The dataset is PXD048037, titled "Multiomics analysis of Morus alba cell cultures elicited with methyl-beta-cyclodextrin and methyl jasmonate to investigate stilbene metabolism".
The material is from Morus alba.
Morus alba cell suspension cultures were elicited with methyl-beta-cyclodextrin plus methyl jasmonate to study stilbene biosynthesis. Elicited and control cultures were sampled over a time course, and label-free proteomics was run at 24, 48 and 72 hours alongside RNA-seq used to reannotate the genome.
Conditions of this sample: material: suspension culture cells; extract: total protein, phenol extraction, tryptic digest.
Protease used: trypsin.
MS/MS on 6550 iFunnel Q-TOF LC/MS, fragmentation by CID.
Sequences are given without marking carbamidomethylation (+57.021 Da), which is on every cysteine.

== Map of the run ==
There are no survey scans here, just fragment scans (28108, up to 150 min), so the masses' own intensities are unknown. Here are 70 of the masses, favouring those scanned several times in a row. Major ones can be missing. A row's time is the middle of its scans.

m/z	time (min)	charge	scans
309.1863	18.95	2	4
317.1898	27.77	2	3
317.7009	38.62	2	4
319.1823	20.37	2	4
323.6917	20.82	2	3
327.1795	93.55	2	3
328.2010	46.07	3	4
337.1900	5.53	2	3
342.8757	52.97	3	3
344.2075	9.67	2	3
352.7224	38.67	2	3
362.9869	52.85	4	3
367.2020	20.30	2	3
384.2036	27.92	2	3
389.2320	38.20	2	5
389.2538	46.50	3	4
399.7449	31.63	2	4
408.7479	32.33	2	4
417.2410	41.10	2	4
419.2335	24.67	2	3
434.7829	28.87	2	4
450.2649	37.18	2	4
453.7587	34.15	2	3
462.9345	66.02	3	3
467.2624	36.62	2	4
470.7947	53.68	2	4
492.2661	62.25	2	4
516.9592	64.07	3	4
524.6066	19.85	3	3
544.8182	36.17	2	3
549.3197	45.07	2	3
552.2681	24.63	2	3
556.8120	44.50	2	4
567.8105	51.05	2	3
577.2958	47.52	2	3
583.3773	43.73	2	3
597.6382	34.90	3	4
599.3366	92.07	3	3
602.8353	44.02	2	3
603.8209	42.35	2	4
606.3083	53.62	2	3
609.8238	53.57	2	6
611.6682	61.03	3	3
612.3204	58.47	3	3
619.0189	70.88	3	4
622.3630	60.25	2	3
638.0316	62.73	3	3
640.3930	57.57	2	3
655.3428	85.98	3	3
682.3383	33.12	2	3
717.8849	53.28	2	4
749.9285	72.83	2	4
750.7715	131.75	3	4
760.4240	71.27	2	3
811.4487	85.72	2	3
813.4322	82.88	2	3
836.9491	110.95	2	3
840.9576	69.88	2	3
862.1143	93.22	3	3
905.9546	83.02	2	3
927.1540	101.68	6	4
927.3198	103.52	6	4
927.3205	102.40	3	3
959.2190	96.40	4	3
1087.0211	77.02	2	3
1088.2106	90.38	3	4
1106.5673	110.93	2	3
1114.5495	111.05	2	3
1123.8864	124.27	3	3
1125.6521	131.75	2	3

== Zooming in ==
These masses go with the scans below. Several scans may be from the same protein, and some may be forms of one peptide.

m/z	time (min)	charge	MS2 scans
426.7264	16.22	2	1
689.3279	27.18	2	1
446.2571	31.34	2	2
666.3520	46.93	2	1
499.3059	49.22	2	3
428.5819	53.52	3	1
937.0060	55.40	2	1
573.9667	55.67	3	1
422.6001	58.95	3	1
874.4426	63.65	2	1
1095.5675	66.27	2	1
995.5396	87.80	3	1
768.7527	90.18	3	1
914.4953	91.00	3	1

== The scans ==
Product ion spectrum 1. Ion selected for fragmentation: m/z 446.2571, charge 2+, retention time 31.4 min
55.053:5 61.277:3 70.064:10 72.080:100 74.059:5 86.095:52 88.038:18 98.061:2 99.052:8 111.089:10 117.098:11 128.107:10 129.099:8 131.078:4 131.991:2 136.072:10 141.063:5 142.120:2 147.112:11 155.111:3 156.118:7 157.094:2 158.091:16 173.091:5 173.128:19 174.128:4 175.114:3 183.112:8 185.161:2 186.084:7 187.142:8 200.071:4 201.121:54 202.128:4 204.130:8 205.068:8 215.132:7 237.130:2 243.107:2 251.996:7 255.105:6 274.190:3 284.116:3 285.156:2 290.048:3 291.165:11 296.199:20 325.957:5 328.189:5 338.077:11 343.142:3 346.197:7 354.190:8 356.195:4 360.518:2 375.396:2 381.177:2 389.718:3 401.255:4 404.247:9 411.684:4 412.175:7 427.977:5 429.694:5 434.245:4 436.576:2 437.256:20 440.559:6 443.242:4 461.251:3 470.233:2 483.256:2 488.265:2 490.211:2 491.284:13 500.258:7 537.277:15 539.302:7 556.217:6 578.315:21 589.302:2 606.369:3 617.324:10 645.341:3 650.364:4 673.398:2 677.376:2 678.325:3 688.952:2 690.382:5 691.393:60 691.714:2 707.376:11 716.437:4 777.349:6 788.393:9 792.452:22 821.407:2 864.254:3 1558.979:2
Interpretation: VTISSLSGK 0.90
Fragment ions:
147.112,y1
204.130,y2
291.165,y3
404.247,y4
491.284,y5
578.315,y6
691.393,y7
346.197,y7++
792.452,y8
201.121,b2
488.265,b5
673.398,y7-H2O
183.112,b2-H2O
296.199,b3-H2O
173.128,a2
437.256,precursor-H2O++
72.080,imm(V)
74.059,imm(T)
86.095,imm(L/I)

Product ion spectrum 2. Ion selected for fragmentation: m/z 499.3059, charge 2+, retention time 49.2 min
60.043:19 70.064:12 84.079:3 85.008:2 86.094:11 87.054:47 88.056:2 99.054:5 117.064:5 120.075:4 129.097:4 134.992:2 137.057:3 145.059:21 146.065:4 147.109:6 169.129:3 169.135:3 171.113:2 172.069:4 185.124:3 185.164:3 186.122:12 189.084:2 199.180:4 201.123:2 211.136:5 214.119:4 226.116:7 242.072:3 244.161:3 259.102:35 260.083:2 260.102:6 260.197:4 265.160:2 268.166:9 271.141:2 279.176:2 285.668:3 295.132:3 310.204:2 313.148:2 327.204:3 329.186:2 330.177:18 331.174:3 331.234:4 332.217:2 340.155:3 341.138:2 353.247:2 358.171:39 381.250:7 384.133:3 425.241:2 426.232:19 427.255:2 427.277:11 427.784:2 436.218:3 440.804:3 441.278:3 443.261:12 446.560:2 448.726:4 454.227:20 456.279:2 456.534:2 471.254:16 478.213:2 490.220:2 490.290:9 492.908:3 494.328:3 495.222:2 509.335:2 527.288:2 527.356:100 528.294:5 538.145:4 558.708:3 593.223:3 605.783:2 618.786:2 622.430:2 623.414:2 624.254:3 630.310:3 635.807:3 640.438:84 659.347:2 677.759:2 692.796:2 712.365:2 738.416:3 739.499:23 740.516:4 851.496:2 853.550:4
Interpretation: SGNVLPVALK 0.99
Fragment ions:
260.197,y2
331.234,y3
527.356,y5
640.438,y6
739.499,y7
853.550,y8
427.277,y8++
145.059,b2
259.102,b3
358.171,b4
471.254,b5
738.416,b8
851.496,b9
623.414,y6-NH3
340.155,b4-H2O
454.227,b5-NH3
60.043,a1
117.064,a2
330.177,a4
443.261,a5
171.113,int. VA
172.069,int. GN
186.122,int. NV-CO
214.119,int. NV
268.166,int. PVA
271.141,int. GNV
327.204,int. NVL
381.250,int. LPVA
70.064,imm(P)
84.079,imm(K-NH3)
86.094,imm(L/I)
87.054,imm(N)
88.056,imm(N) isotope

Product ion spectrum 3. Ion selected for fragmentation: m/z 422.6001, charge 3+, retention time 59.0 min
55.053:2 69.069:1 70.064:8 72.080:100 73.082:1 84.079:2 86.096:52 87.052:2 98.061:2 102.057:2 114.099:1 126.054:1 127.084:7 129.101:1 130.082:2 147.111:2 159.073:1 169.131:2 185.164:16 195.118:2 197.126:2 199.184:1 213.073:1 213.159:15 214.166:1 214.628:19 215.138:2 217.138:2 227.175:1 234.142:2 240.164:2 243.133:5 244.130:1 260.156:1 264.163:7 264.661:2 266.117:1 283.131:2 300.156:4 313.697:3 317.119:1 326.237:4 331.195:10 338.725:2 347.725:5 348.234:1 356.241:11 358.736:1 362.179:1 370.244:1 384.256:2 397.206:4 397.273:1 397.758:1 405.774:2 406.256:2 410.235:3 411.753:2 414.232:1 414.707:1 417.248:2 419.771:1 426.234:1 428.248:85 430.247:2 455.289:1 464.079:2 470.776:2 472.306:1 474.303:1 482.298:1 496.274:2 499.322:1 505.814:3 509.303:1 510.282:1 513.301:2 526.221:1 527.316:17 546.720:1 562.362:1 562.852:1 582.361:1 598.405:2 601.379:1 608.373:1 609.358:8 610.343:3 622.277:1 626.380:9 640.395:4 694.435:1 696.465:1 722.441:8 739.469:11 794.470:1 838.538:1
Interpretation: VLIEK(+43.01)IVPPSK 0.90
Fragment ions:
147.111,y1
234.142,y2
331.195,y3
428.248,y4
214.628,y4++
527.316,y5
264.163,y5++
640.395,y6
406.256,y7++
470.776,y8++
213.159,b2
326.237,b3
455.289,b4
626.380,b5
313.697,b5++
739.469,b6
370.244,b6++
838.538,b7
419.771,b7++
129.101,y1-H2O
410.235,y4-H2O
509.303,y5-H2O
510.282,y5-NH3
794.470,y7-NH3
608.373,b5-H2O
609.358,b5-NH3
722.441,b6-NH3
185.164,a2
169.131,int. VP-CO
197.126,int. VP
215.138,int. IE-CO
227.175,int. LI
243.133,int. IE
384.256,int. K(+43.01)IV
414.232,int. IEK(+43.01)
513.301,int. EK(+43.01)IV
70.064,imm(P)
72.080,imm(V)
84.079,imm(K-NH3)
86.096,imm(L/I)
73.082,imm(V) isotope

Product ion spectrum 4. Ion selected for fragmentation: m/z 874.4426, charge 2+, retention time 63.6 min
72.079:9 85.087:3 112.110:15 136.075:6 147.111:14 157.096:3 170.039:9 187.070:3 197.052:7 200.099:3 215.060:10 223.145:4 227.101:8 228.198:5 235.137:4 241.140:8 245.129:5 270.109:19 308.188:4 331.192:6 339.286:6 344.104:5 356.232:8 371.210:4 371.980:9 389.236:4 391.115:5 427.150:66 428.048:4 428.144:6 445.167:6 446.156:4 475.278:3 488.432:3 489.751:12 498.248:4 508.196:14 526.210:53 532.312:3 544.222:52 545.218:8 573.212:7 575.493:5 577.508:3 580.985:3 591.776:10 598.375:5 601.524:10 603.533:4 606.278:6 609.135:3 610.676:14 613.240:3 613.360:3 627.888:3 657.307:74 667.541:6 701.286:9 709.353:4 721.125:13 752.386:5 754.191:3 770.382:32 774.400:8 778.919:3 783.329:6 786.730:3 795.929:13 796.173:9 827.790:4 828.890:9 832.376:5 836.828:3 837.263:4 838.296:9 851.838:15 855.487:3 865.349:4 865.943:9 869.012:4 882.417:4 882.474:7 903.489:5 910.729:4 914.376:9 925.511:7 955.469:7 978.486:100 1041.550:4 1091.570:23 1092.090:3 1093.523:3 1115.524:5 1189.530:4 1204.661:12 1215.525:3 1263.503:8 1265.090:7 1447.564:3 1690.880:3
Interpretation: (+27.99)-EGETVLLPEYGGTQVK 0.90
Fragment ions:
147.111,y1
532.312,y5
752.386,y7
978.486,y9
489.751,y9++
1091.570,y10
1204.661,y11
795.929,y15++
344.104,b3
544.222,b5
657.307,b6
770.382,b7
197.052,b2-H2O
427.150,b4-H2O
526.210,b5-H2O
187.070,a2
865.943,precursor-NH3++
227.101,int. PE
72.079,imm(V)
136.075,imm(Y)

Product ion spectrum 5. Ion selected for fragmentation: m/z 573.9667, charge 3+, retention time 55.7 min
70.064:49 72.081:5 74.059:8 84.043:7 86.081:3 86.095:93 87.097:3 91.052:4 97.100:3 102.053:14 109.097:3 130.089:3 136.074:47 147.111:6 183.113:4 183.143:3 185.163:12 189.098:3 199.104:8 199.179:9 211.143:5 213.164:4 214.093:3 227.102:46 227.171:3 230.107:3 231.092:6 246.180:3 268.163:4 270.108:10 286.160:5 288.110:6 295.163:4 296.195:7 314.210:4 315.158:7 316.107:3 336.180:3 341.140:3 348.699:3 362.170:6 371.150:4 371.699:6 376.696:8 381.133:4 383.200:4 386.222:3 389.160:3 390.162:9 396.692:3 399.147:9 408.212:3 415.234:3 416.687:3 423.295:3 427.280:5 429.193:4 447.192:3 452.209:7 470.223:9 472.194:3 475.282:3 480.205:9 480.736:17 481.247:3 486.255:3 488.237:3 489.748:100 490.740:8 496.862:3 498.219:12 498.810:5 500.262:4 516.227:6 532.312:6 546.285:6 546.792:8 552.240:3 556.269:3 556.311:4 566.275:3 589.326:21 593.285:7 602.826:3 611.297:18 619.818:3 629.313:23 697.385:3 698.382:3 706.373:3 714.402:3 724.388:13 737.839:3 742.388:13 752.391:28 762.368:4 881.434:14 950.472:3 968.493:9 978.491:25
Compared with scan 4, the neutral mass is about 27.99 Da lighter. Shared peaks include that scan's y1, y5, y7, y9 and y9++. Moved by the same mass: that scan's b3 to 316.107, b5 to 516.227, b6 to 629.313, b7 to 742.388.
Interpretation: EGETVLLPEYGGTQVK 0.99
Fragment ions:
147.111,y1
74.059,y1++
246.180,y2
475.282,y4
532.312,y5
589.326,y6
295.163,y6++
752.391,y7
376.696,y7++
881.434,y8
978.491,y9
489.748,y9++
546.285,y10++
602.826,y11++
316.107,b3
516.227,b5
629.313,b6
742.388,b7
968.493,b9
286.160,y6-H2O++
480.736,y9-H2O++
399.147,b4-H2O
498.219,b5-H2O
611.297,b6-H2O
724.388,b7-H2O
950.472,b9-H2O
102.053,a1
714.402,a7
199.104,int. PE-CO
211.143,int. LP
227.102,int. PE
390.162,int. PEY
423.295,int. VLLP
70.064,imm(P)
72.081,imm(V)
84.043,imm(E-H2O)
86.095,imm(L/I)
136.074,imm(Y)

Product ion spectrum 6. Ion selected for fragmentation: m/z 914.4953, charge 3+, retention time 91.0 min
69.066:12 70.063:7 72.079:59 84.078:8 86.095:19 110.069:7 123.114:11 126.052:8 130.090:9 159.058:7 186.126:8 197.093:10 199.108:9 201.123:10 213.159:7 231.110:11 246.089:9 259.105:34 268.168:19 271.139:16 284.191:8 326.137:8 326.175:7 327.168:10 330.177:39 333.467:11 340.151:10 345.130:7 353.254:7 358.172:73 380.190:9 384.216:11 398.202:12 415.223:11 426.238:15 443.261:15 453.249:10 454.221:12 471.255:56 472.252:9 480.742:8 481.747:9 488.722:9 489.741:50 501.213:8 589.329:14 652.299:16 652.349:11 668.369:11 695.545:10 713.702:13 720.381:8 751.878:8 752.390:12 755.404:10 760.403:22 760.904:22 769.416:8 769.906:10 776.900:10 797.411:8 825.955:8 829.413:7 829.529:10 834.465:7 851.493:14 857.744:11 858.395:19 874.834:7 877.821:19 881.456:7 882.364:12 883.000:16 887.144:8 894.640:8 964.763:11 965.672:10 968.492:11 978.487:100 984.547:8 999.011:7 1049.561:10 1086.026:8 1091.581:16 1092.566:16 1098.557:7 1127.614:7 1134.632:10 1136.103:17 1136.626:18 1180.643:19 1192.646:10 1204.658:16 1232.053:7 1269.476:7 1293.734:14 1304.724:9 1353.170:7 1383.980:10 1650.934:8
Interpretation: SGNVLPVALK(+43.01)EGETVLLPEYGGTQVK 0.35
Fragment ions:
589.329,y6
752.390,y7
978.487,y9
489.741,y9++
1091.581,y10
1204.658,y11
1136.103,y21++
1192.646,y22++
259.105,b3
358.172,b4
471.255,b5
851.493,b9
769.416,b15++
1650.934,b16
825.955,b16++
480.742,y9-H2O++
1127.614,y21-NH3++
453.249,b5-H2O
454.221,b5-NH3
834.465,b9-NH3
1134.632,b11-NH3
760.403,b15-H2O++
760.904,b15-NH3++
231.110,a3
330.177,a4
443.261,a5
201.123,int. TV
213.159,int. VL
271.139,int. GNV
70.063,imm(P)
72.079,imm(V)
86.095,imm(L/I)

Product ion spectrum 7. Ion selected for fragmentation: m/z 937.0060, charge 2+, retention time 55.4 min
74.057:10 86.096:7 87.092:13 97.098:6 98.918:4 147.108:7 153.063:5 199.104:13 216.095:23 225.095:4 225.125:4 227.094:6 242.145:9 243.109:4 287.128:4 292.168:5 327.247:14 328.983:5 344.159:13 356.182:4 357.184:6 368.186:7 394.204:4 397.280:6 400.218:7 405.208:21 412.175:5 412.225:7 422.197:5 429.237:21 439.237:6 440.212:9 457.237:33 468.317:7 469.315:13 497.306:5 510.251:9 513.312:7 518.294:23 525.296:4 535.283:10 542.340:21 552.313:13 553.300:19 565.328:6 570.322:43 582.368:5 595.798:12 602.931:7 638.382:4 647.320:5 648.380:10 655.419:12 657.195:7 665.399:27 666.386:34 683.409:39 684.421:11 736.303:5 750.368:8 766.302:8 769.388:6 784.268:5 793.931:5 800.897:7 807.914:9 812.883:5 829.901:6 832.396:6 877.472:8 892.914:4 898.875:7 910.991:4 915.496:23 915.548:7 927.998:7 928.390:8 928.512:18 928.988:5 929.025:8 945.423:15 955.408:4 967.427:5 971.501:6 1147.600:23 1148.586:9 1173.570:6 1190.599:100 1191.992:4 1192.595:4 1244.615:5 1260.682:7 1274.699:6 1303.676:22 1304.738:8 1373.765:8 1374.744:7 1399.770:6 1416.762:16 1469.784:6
Interpretation: TNAGILLPESSTK(+43.01)LNSGK 0.85
Fragment ions:
405.208,y4
518.294,y5
877.472,y8
1190.599,y11
595.798,y11++
1303.676,y12
1416.762,y13
793.931,y15++
216.095,b2
287.128,b3
344.159,b4
457.237,b5
570.322,b6
683.409,b7
1173.570,y11-NH3
439.237,b5-H2O
440.212,b5-NH3
552.313,b6-H2O
553.300,b6-NH3
665.399,b7-H2O
666.386,b7-NH3
927.998,precursor-H2O++
243.109,int. NAG
397.280,int. GILL
86.096,imm(L/I)

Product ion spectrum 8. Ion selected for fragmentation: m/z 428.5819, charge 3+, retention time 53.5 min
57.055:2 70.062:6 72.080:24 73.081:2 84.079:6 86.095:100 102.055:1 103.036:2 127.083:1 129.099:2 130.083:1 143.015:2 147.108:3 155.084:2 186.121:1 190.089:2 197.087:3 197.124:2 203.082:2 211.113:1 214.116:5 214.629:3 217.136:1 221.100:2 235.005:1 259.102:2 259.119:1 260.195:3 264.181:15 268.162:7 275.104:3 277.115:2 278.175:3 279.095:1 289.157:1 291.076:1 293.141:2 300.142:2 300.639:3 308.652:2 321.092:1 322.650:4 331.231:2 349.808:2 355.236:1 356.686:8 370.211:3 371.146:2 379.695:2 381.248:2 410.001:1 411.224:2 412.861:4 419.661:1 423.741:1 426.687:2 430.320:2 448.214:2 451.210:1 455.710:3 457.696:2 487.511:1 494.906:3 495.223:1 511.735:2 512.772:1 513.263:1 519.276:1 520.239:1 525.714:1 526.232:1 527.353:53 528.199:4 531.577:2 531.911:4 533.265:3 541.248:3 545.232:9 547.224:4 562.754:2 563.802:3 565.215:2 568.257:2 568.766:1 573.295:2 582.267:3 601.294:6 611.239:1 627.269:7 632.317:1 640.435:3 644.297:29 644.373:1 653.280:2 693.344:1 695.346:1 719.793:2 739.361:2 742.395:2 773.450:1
Interpretation: (+43.01)-DKSGNVLPVALK 0.20; or DK(+43.01)SGNVLPVALK 0.15
The site of the modification is ambiguous.
Fragment ions (top candidate):
260.195,y2
331.231,y3
527.353,y5
264.181,y5++
640.435,y6
545.232,b5
644.297,b6
322.650,b6++
512.772,b10++
528.199,b5-NH3
627.269,b6-NH3
739.361,b7-H2O
186.121,int. NV-CO
214.116,int. NV
259.102,int. SGN
268.162,int. PVA
381.248,int. LPVA
70.062,imm(P)
72.080,imm(V)
84.079,imm(K-NH3)
86.095,imm(L/I)

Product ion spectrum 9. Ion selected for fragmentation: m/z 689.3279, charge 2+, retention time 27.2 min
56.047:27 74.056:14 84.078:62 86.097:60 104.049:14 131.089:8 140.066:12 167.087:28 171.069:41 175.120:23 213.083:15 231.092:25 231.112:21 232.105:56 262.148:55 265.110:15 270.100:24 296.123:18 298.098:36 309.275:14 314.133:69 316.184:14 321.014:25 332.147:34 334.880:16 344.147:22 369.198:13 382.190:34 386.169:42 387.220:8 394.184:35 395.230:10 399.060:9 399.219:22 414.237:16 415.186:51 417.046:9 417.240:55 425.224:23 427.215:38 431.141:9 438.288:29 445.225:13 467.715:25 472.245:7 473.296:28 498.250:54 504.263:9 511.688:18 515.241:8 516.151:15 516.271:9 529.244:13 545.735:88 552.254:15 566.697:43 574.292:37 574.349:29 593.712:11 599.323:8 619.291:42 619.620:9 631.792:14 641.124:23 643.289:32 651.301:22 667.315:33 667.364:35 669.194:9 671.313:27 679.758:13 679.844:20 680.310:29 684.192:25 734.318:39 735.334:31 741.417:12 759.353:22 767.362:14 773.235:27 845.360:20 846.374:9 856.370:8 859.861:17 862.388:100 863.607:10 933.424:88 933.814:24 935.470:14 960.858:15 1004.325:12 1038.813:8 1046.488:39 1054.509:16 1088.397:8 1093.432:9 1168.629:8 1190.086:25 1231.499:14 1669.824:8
Interpretation: ETTLAQDDEISR 0.99
Fragment ions:
175.120,y1
262.148,y2
734.318,y6
862.388,y7
933.424,y8
574.292,y10++
332.147,b3
445.225,b4
516.271,b5
759.353,b7
845.360,y7-NH3
515.241,y9-NH3++
314.133,b3-H2O
427.215,b4-H2O
498.250,b5-H2O
856.370,b8-H2O
680.310,precursor-H2O++
316.184,int. TTL
414.237,int. TLAQ
86.097,imm(L/I)

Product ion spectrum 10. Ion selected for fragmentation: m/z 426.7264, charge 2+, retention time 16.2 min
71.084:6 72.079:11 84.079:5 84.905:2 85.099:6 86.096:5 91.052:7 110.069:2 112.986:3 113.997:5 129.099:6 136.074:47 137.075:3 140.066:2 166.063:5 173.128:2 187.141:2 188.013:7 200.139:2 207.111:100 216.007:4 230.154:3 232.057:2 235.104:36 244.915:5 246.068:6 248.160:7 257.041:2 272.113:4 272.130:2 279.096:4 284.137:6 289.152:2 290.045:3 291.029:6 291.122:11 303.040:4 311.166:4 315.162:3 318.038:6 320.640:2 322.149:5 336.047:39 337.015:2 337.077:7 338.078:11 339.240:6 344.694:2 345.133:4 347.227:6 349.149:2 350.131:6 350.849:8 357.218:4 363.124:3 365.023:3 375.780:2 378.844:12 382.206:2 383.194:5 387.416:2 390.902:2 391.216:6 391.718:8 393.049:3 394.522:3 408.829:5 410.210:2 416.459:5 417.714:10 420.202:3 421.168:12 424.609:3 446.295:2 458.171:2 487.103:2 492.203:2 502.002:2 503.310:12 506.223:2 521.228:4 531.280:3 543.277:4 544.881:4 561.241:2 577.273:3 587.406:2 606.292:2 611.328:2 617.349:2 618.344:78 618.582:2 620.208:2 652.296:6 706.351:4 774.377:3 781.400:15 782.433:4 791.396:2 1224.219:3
Interpretation: AYDGVVTK 0.99
Fragment ions:
248.160,y2
347.227,y3
446.295,y4
503.310,y5
618.344,y6
781.400,y7
235.104,b2
350.131,b3
506.223,b5
706.351,b7
230.154,y2-H2O
382.206,y7-H2O++
207.111,a2
417.714,precursor-H2O++
279.096,int. YD
72.079,imm(V)
84.079,imm(K-NH3)
136.074,imm(Y)

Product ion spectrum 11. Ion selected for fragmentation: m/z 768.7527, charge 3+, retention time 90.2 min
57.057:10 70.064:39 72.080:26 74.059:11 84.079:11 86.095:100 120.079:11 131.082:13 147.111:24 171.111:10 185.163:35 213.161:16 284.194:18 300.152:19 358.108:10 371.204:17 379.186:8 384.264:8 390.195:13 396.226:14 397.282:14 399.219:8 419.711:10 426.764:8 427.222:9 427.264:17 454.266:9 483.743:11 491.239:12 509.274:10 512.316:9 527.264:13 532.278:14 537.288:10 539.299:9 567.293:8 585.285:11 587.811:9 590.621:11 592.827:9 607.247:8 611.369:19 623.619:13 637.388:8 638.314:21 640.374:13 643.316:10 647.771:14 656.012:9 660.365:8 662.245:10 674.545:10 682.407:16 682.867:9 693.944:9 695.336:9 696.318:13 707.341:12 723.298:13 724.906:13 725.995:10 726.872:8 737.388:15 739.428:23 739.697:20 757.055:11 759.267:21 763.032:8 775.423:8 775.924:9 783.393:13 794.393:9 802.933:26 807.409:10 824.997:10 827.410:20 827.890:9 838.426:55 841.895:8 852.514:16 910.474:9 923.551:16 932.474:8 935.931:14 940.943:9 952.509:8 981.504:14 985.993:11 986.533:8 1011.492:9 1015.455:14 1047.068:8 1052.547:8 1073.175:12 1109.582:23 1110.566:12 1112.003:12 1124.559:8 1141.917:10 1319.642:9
Interpretation: LVIADVAGLANGTGTLTVFTNEK 0.99
Fragment ions:
147.111,y1
74.059,y1++
390.195,y3
491.239,y4
638.314,y5
737.388,y6
838.426,y7
419.711,y7++
1052.547,y9
1109.582,y10
726.872,y14++
783.393,y15++
213.161,b2
397.282,b4
512.316,b5
611.369,b6
682.407,b7
739.428,b8
852.514,b9
923.551,b10
802.933,y16-H2O++
981.504,y20-NH3++
185.163,a2
284.194,int. VIA
300.152,int. IAD
399.219,int. VIAD
72.080,imm(V)
84.079,imm(K-NH3)
86.095,imm(L/I)
120.079,imm(F)

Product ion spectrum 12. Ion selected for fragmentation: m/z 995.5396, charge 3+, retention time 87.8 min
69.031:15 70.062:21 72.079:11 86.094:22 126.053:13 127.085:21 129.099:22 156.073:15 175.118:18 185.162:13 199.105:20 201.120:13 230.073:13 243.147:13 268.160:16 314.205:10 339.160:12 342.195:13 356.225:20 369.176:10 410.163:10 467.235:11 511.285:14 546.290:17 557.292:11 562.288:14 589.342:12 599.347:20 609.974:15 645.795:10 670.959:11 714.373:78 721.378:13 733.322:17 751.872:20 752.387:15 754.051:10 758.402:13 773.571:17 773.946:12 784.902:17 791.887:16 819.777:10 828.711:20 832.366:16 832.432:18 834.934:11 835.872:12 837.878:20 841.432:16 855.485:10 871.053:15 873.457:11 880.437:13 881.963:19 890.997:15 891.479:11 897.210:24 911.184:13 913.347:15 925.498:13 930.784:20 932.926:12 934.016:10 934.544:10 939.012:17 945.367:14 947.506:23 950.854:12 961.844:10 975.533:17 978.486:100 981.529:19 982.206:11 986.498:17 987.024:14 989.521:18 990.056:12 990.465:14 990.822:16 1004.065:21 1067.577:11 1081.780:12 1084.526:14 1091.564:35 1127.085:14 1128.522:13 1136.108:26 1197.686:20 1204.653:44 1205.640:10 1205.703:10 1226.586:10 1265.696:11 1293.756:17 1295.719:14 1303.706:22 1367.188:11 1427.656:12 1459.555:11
Interpretation: DKSGNVLPVALK(+43.01)EGETVLLPEYGGTQVK 0.35
Fragment ions:
589.342,y6
752.387,y7
978.486,y9
1091.564,y10
546.290,y10++
1204.653,y11
1303.706,y12
1136.108,y21++
714.373,b7
981.529,b10
1265.696,b12
841.432,b16++
947.506,b18++
1004.065,b19++
356.225,y3-H2O
758.402,y14-H2O++
1127.085,y21-H2O++
832.432,b16-H2O++
881.963,b17-H2O++
939.012,b18-NH3++
989.521,precursor-H2O+++
314.205,int. TVL
70.062,imm(P)
72.079,imm(V)
86.094,imm(L/I)

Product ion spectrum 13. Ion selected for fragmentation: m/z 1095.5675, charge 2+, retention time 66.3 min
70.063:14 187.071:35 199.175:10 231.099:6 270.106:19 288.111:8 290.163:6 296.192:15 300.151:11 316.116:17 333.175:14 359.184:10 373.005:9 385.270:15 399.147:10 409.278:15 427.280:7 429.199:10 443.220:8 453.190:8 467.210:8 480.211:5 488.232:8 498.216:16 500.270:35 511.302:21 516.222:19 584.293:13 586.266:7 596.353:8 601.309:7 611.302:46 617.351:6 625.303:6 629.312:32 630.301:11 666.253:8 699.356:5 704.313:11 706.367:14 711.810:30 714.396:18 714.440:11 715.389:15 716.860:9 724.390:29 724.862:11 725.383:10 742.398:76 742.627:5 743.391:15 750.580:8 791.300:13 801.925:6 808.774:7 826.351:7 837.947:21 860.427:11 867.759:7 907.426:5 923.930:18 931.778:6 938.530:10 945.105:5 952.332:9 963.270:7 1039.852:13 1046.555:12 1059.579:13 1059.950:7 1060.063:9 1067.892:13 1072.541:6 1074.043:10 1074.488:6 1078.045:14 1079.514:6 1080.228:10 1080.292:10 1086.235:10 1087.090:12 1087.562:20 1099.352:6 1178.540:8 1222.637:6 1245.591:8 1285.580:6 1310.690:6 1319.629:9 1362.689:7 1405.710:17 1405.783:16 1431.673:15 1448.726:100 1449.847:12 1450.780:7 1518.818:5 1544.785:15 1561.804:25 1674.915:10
Relative to scan 5, the neutral mass is about 470.24 Da heavier. The peaks in common include scan 5's b5, b6 and b7. Shifted by that mass, divided by the ion's charge: that scan's y1 to 617.351 (y5 here), y6 to 1059.579 (y10 here), y7 to 1222.637 (y11 here), y9 to 1448.726 (y13 here), y9++ to 724.862 (y13++ here).
Interpretation: EGETVLLPEYGGTQVK(+43.01)LGEK 0.80
Fragment ions:
333.175,y3
617.351,y5
1059.579,y10
1222.637,y11
1448.726,y13
724.862,y13++
1561.804,y14
1674.915,y15
837.947,y15++
187.071,b2
316.116,b3
516.222,b5
629.312,b6
742.398,b7
1245.591,b12
1544.785,y14-NH3
399.147,b4-H2O
498.216,b5-H2O
611.302,b6-H2O
724.390,b7-H2O
488.232,a5
714.396,a7
300.151,int. LGE
70.063,imm(P)

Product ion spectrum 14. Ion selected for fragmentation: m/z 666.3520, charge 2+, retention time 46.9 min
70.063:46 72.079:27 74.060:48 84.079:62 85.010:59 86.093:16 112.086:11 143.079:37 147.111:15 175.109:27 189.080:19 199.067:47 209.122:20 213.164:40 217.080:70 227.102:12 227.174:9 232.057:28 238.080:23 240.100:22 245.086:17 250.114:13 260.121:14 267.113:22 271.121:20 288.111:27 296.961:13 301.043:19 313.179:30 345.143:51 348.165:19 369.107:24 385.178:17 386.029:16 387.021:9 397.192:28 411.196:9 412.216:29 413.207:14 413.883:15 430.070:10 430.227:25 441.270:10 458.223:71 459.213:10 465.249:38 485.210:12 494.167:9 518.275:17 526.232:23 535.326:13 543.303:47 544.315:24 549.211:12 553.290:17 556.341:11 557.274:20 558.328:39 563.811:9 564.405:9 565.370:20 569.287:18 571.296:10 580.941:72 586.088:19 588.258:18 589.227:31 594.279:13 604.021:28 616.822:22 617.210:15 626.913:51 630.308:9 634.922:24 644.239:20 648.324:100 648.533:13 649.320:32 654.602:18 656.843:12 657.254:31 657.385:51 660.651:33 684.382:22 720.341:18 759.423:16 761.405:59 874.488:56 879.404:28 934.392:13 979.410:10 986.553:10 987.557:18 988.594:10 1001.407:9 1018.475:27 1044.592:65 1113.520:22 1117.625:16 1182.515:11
Interpretation: TN(+0.98)AGILLPESSTK 0.90
Fragment ions:
147.111,y1
648.324,y6
761.405,y7
874.488,y8
987.557,y9
1044.592,y10
558.328,y11++
217.080,b2
345.143,b4
458.223,b5
684.382,b7
630.308,y6-H2O
553.290,b6-H2O
74.060,a1
260.121,a3
430.227,a5
70.063,imm(P)

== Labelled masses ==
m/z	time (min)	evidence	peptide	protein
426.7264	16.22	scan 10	AYDGVVTK	Aminomethyltransferase (W9RJW9)
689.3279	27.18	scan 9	ETTLAQDDEISR	Putative splicing factor 3A subunit 1 (W9SAG2)
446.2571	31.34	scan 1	VTISSLSGK	protein-disulfide reductase (W9S1Q2)
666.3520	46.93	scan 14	TN(+0.98)AGILLPESSTK	Protein groES (W9QG08)
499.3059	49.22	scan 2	SGNVLPVALK	Protein groES (W9QG08)
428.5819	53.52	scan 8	(+43.01)-DKSGNVLPVALK (only a guess)	Protein groES (W9QG08), if the peptide is right
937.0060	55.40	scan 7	TNAGILLPESSTK(+43.01)LNSGK	Protein groES (W9QG08)
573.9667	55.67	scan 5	EGETVLLPEYGGTQVK	Protein groES (W9QG08)
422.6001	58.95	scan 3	VLIEK(+43.01)IVPPSK	Protein groES (W9QG08)
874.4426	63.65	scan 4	(+27.99)-EGETVLLPEYGGTQVK	Protein groES (W9QG08)
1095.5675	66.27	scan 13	EGETVLLPEYGGTQVK(+43.01)LGEK (uncertain)	Protein groES (W9QG08), if the peptide is right
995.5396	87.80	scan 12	DKSGNVLPVALK(+43.01)EGETVLLPEYGGTQVK (only a guess)	Protein groES (W9QG08), if the peptide is right
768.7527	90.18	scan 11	LVIADVAGLANGTGTLTVFTNEK	Aminomethyltransferase (W9RJW9)
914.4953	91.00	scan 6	SGNVLPVALK(+43.01)EGETVLLPEYGGTQVK (only a guess)	Protein groES (W9QG08), if the peptide is right

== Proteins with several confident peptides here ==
- Scans 2, 3, 4, 5, 7 and 14: 5 peptides of Protein groES (L484_010016, W9QG08, Morus notabilis). These scans cover residues 13-41 and 53-78 of its 98 residues. Scans 6, 8, 12 and 13 may belong here too.
- Scans 10 and 11: 2 peptides of Aminomethyltransferase (L484_014190, W9RJW9, Morus notabilis). These scans cover residues 103-125 and 388-395 of its 407 residues.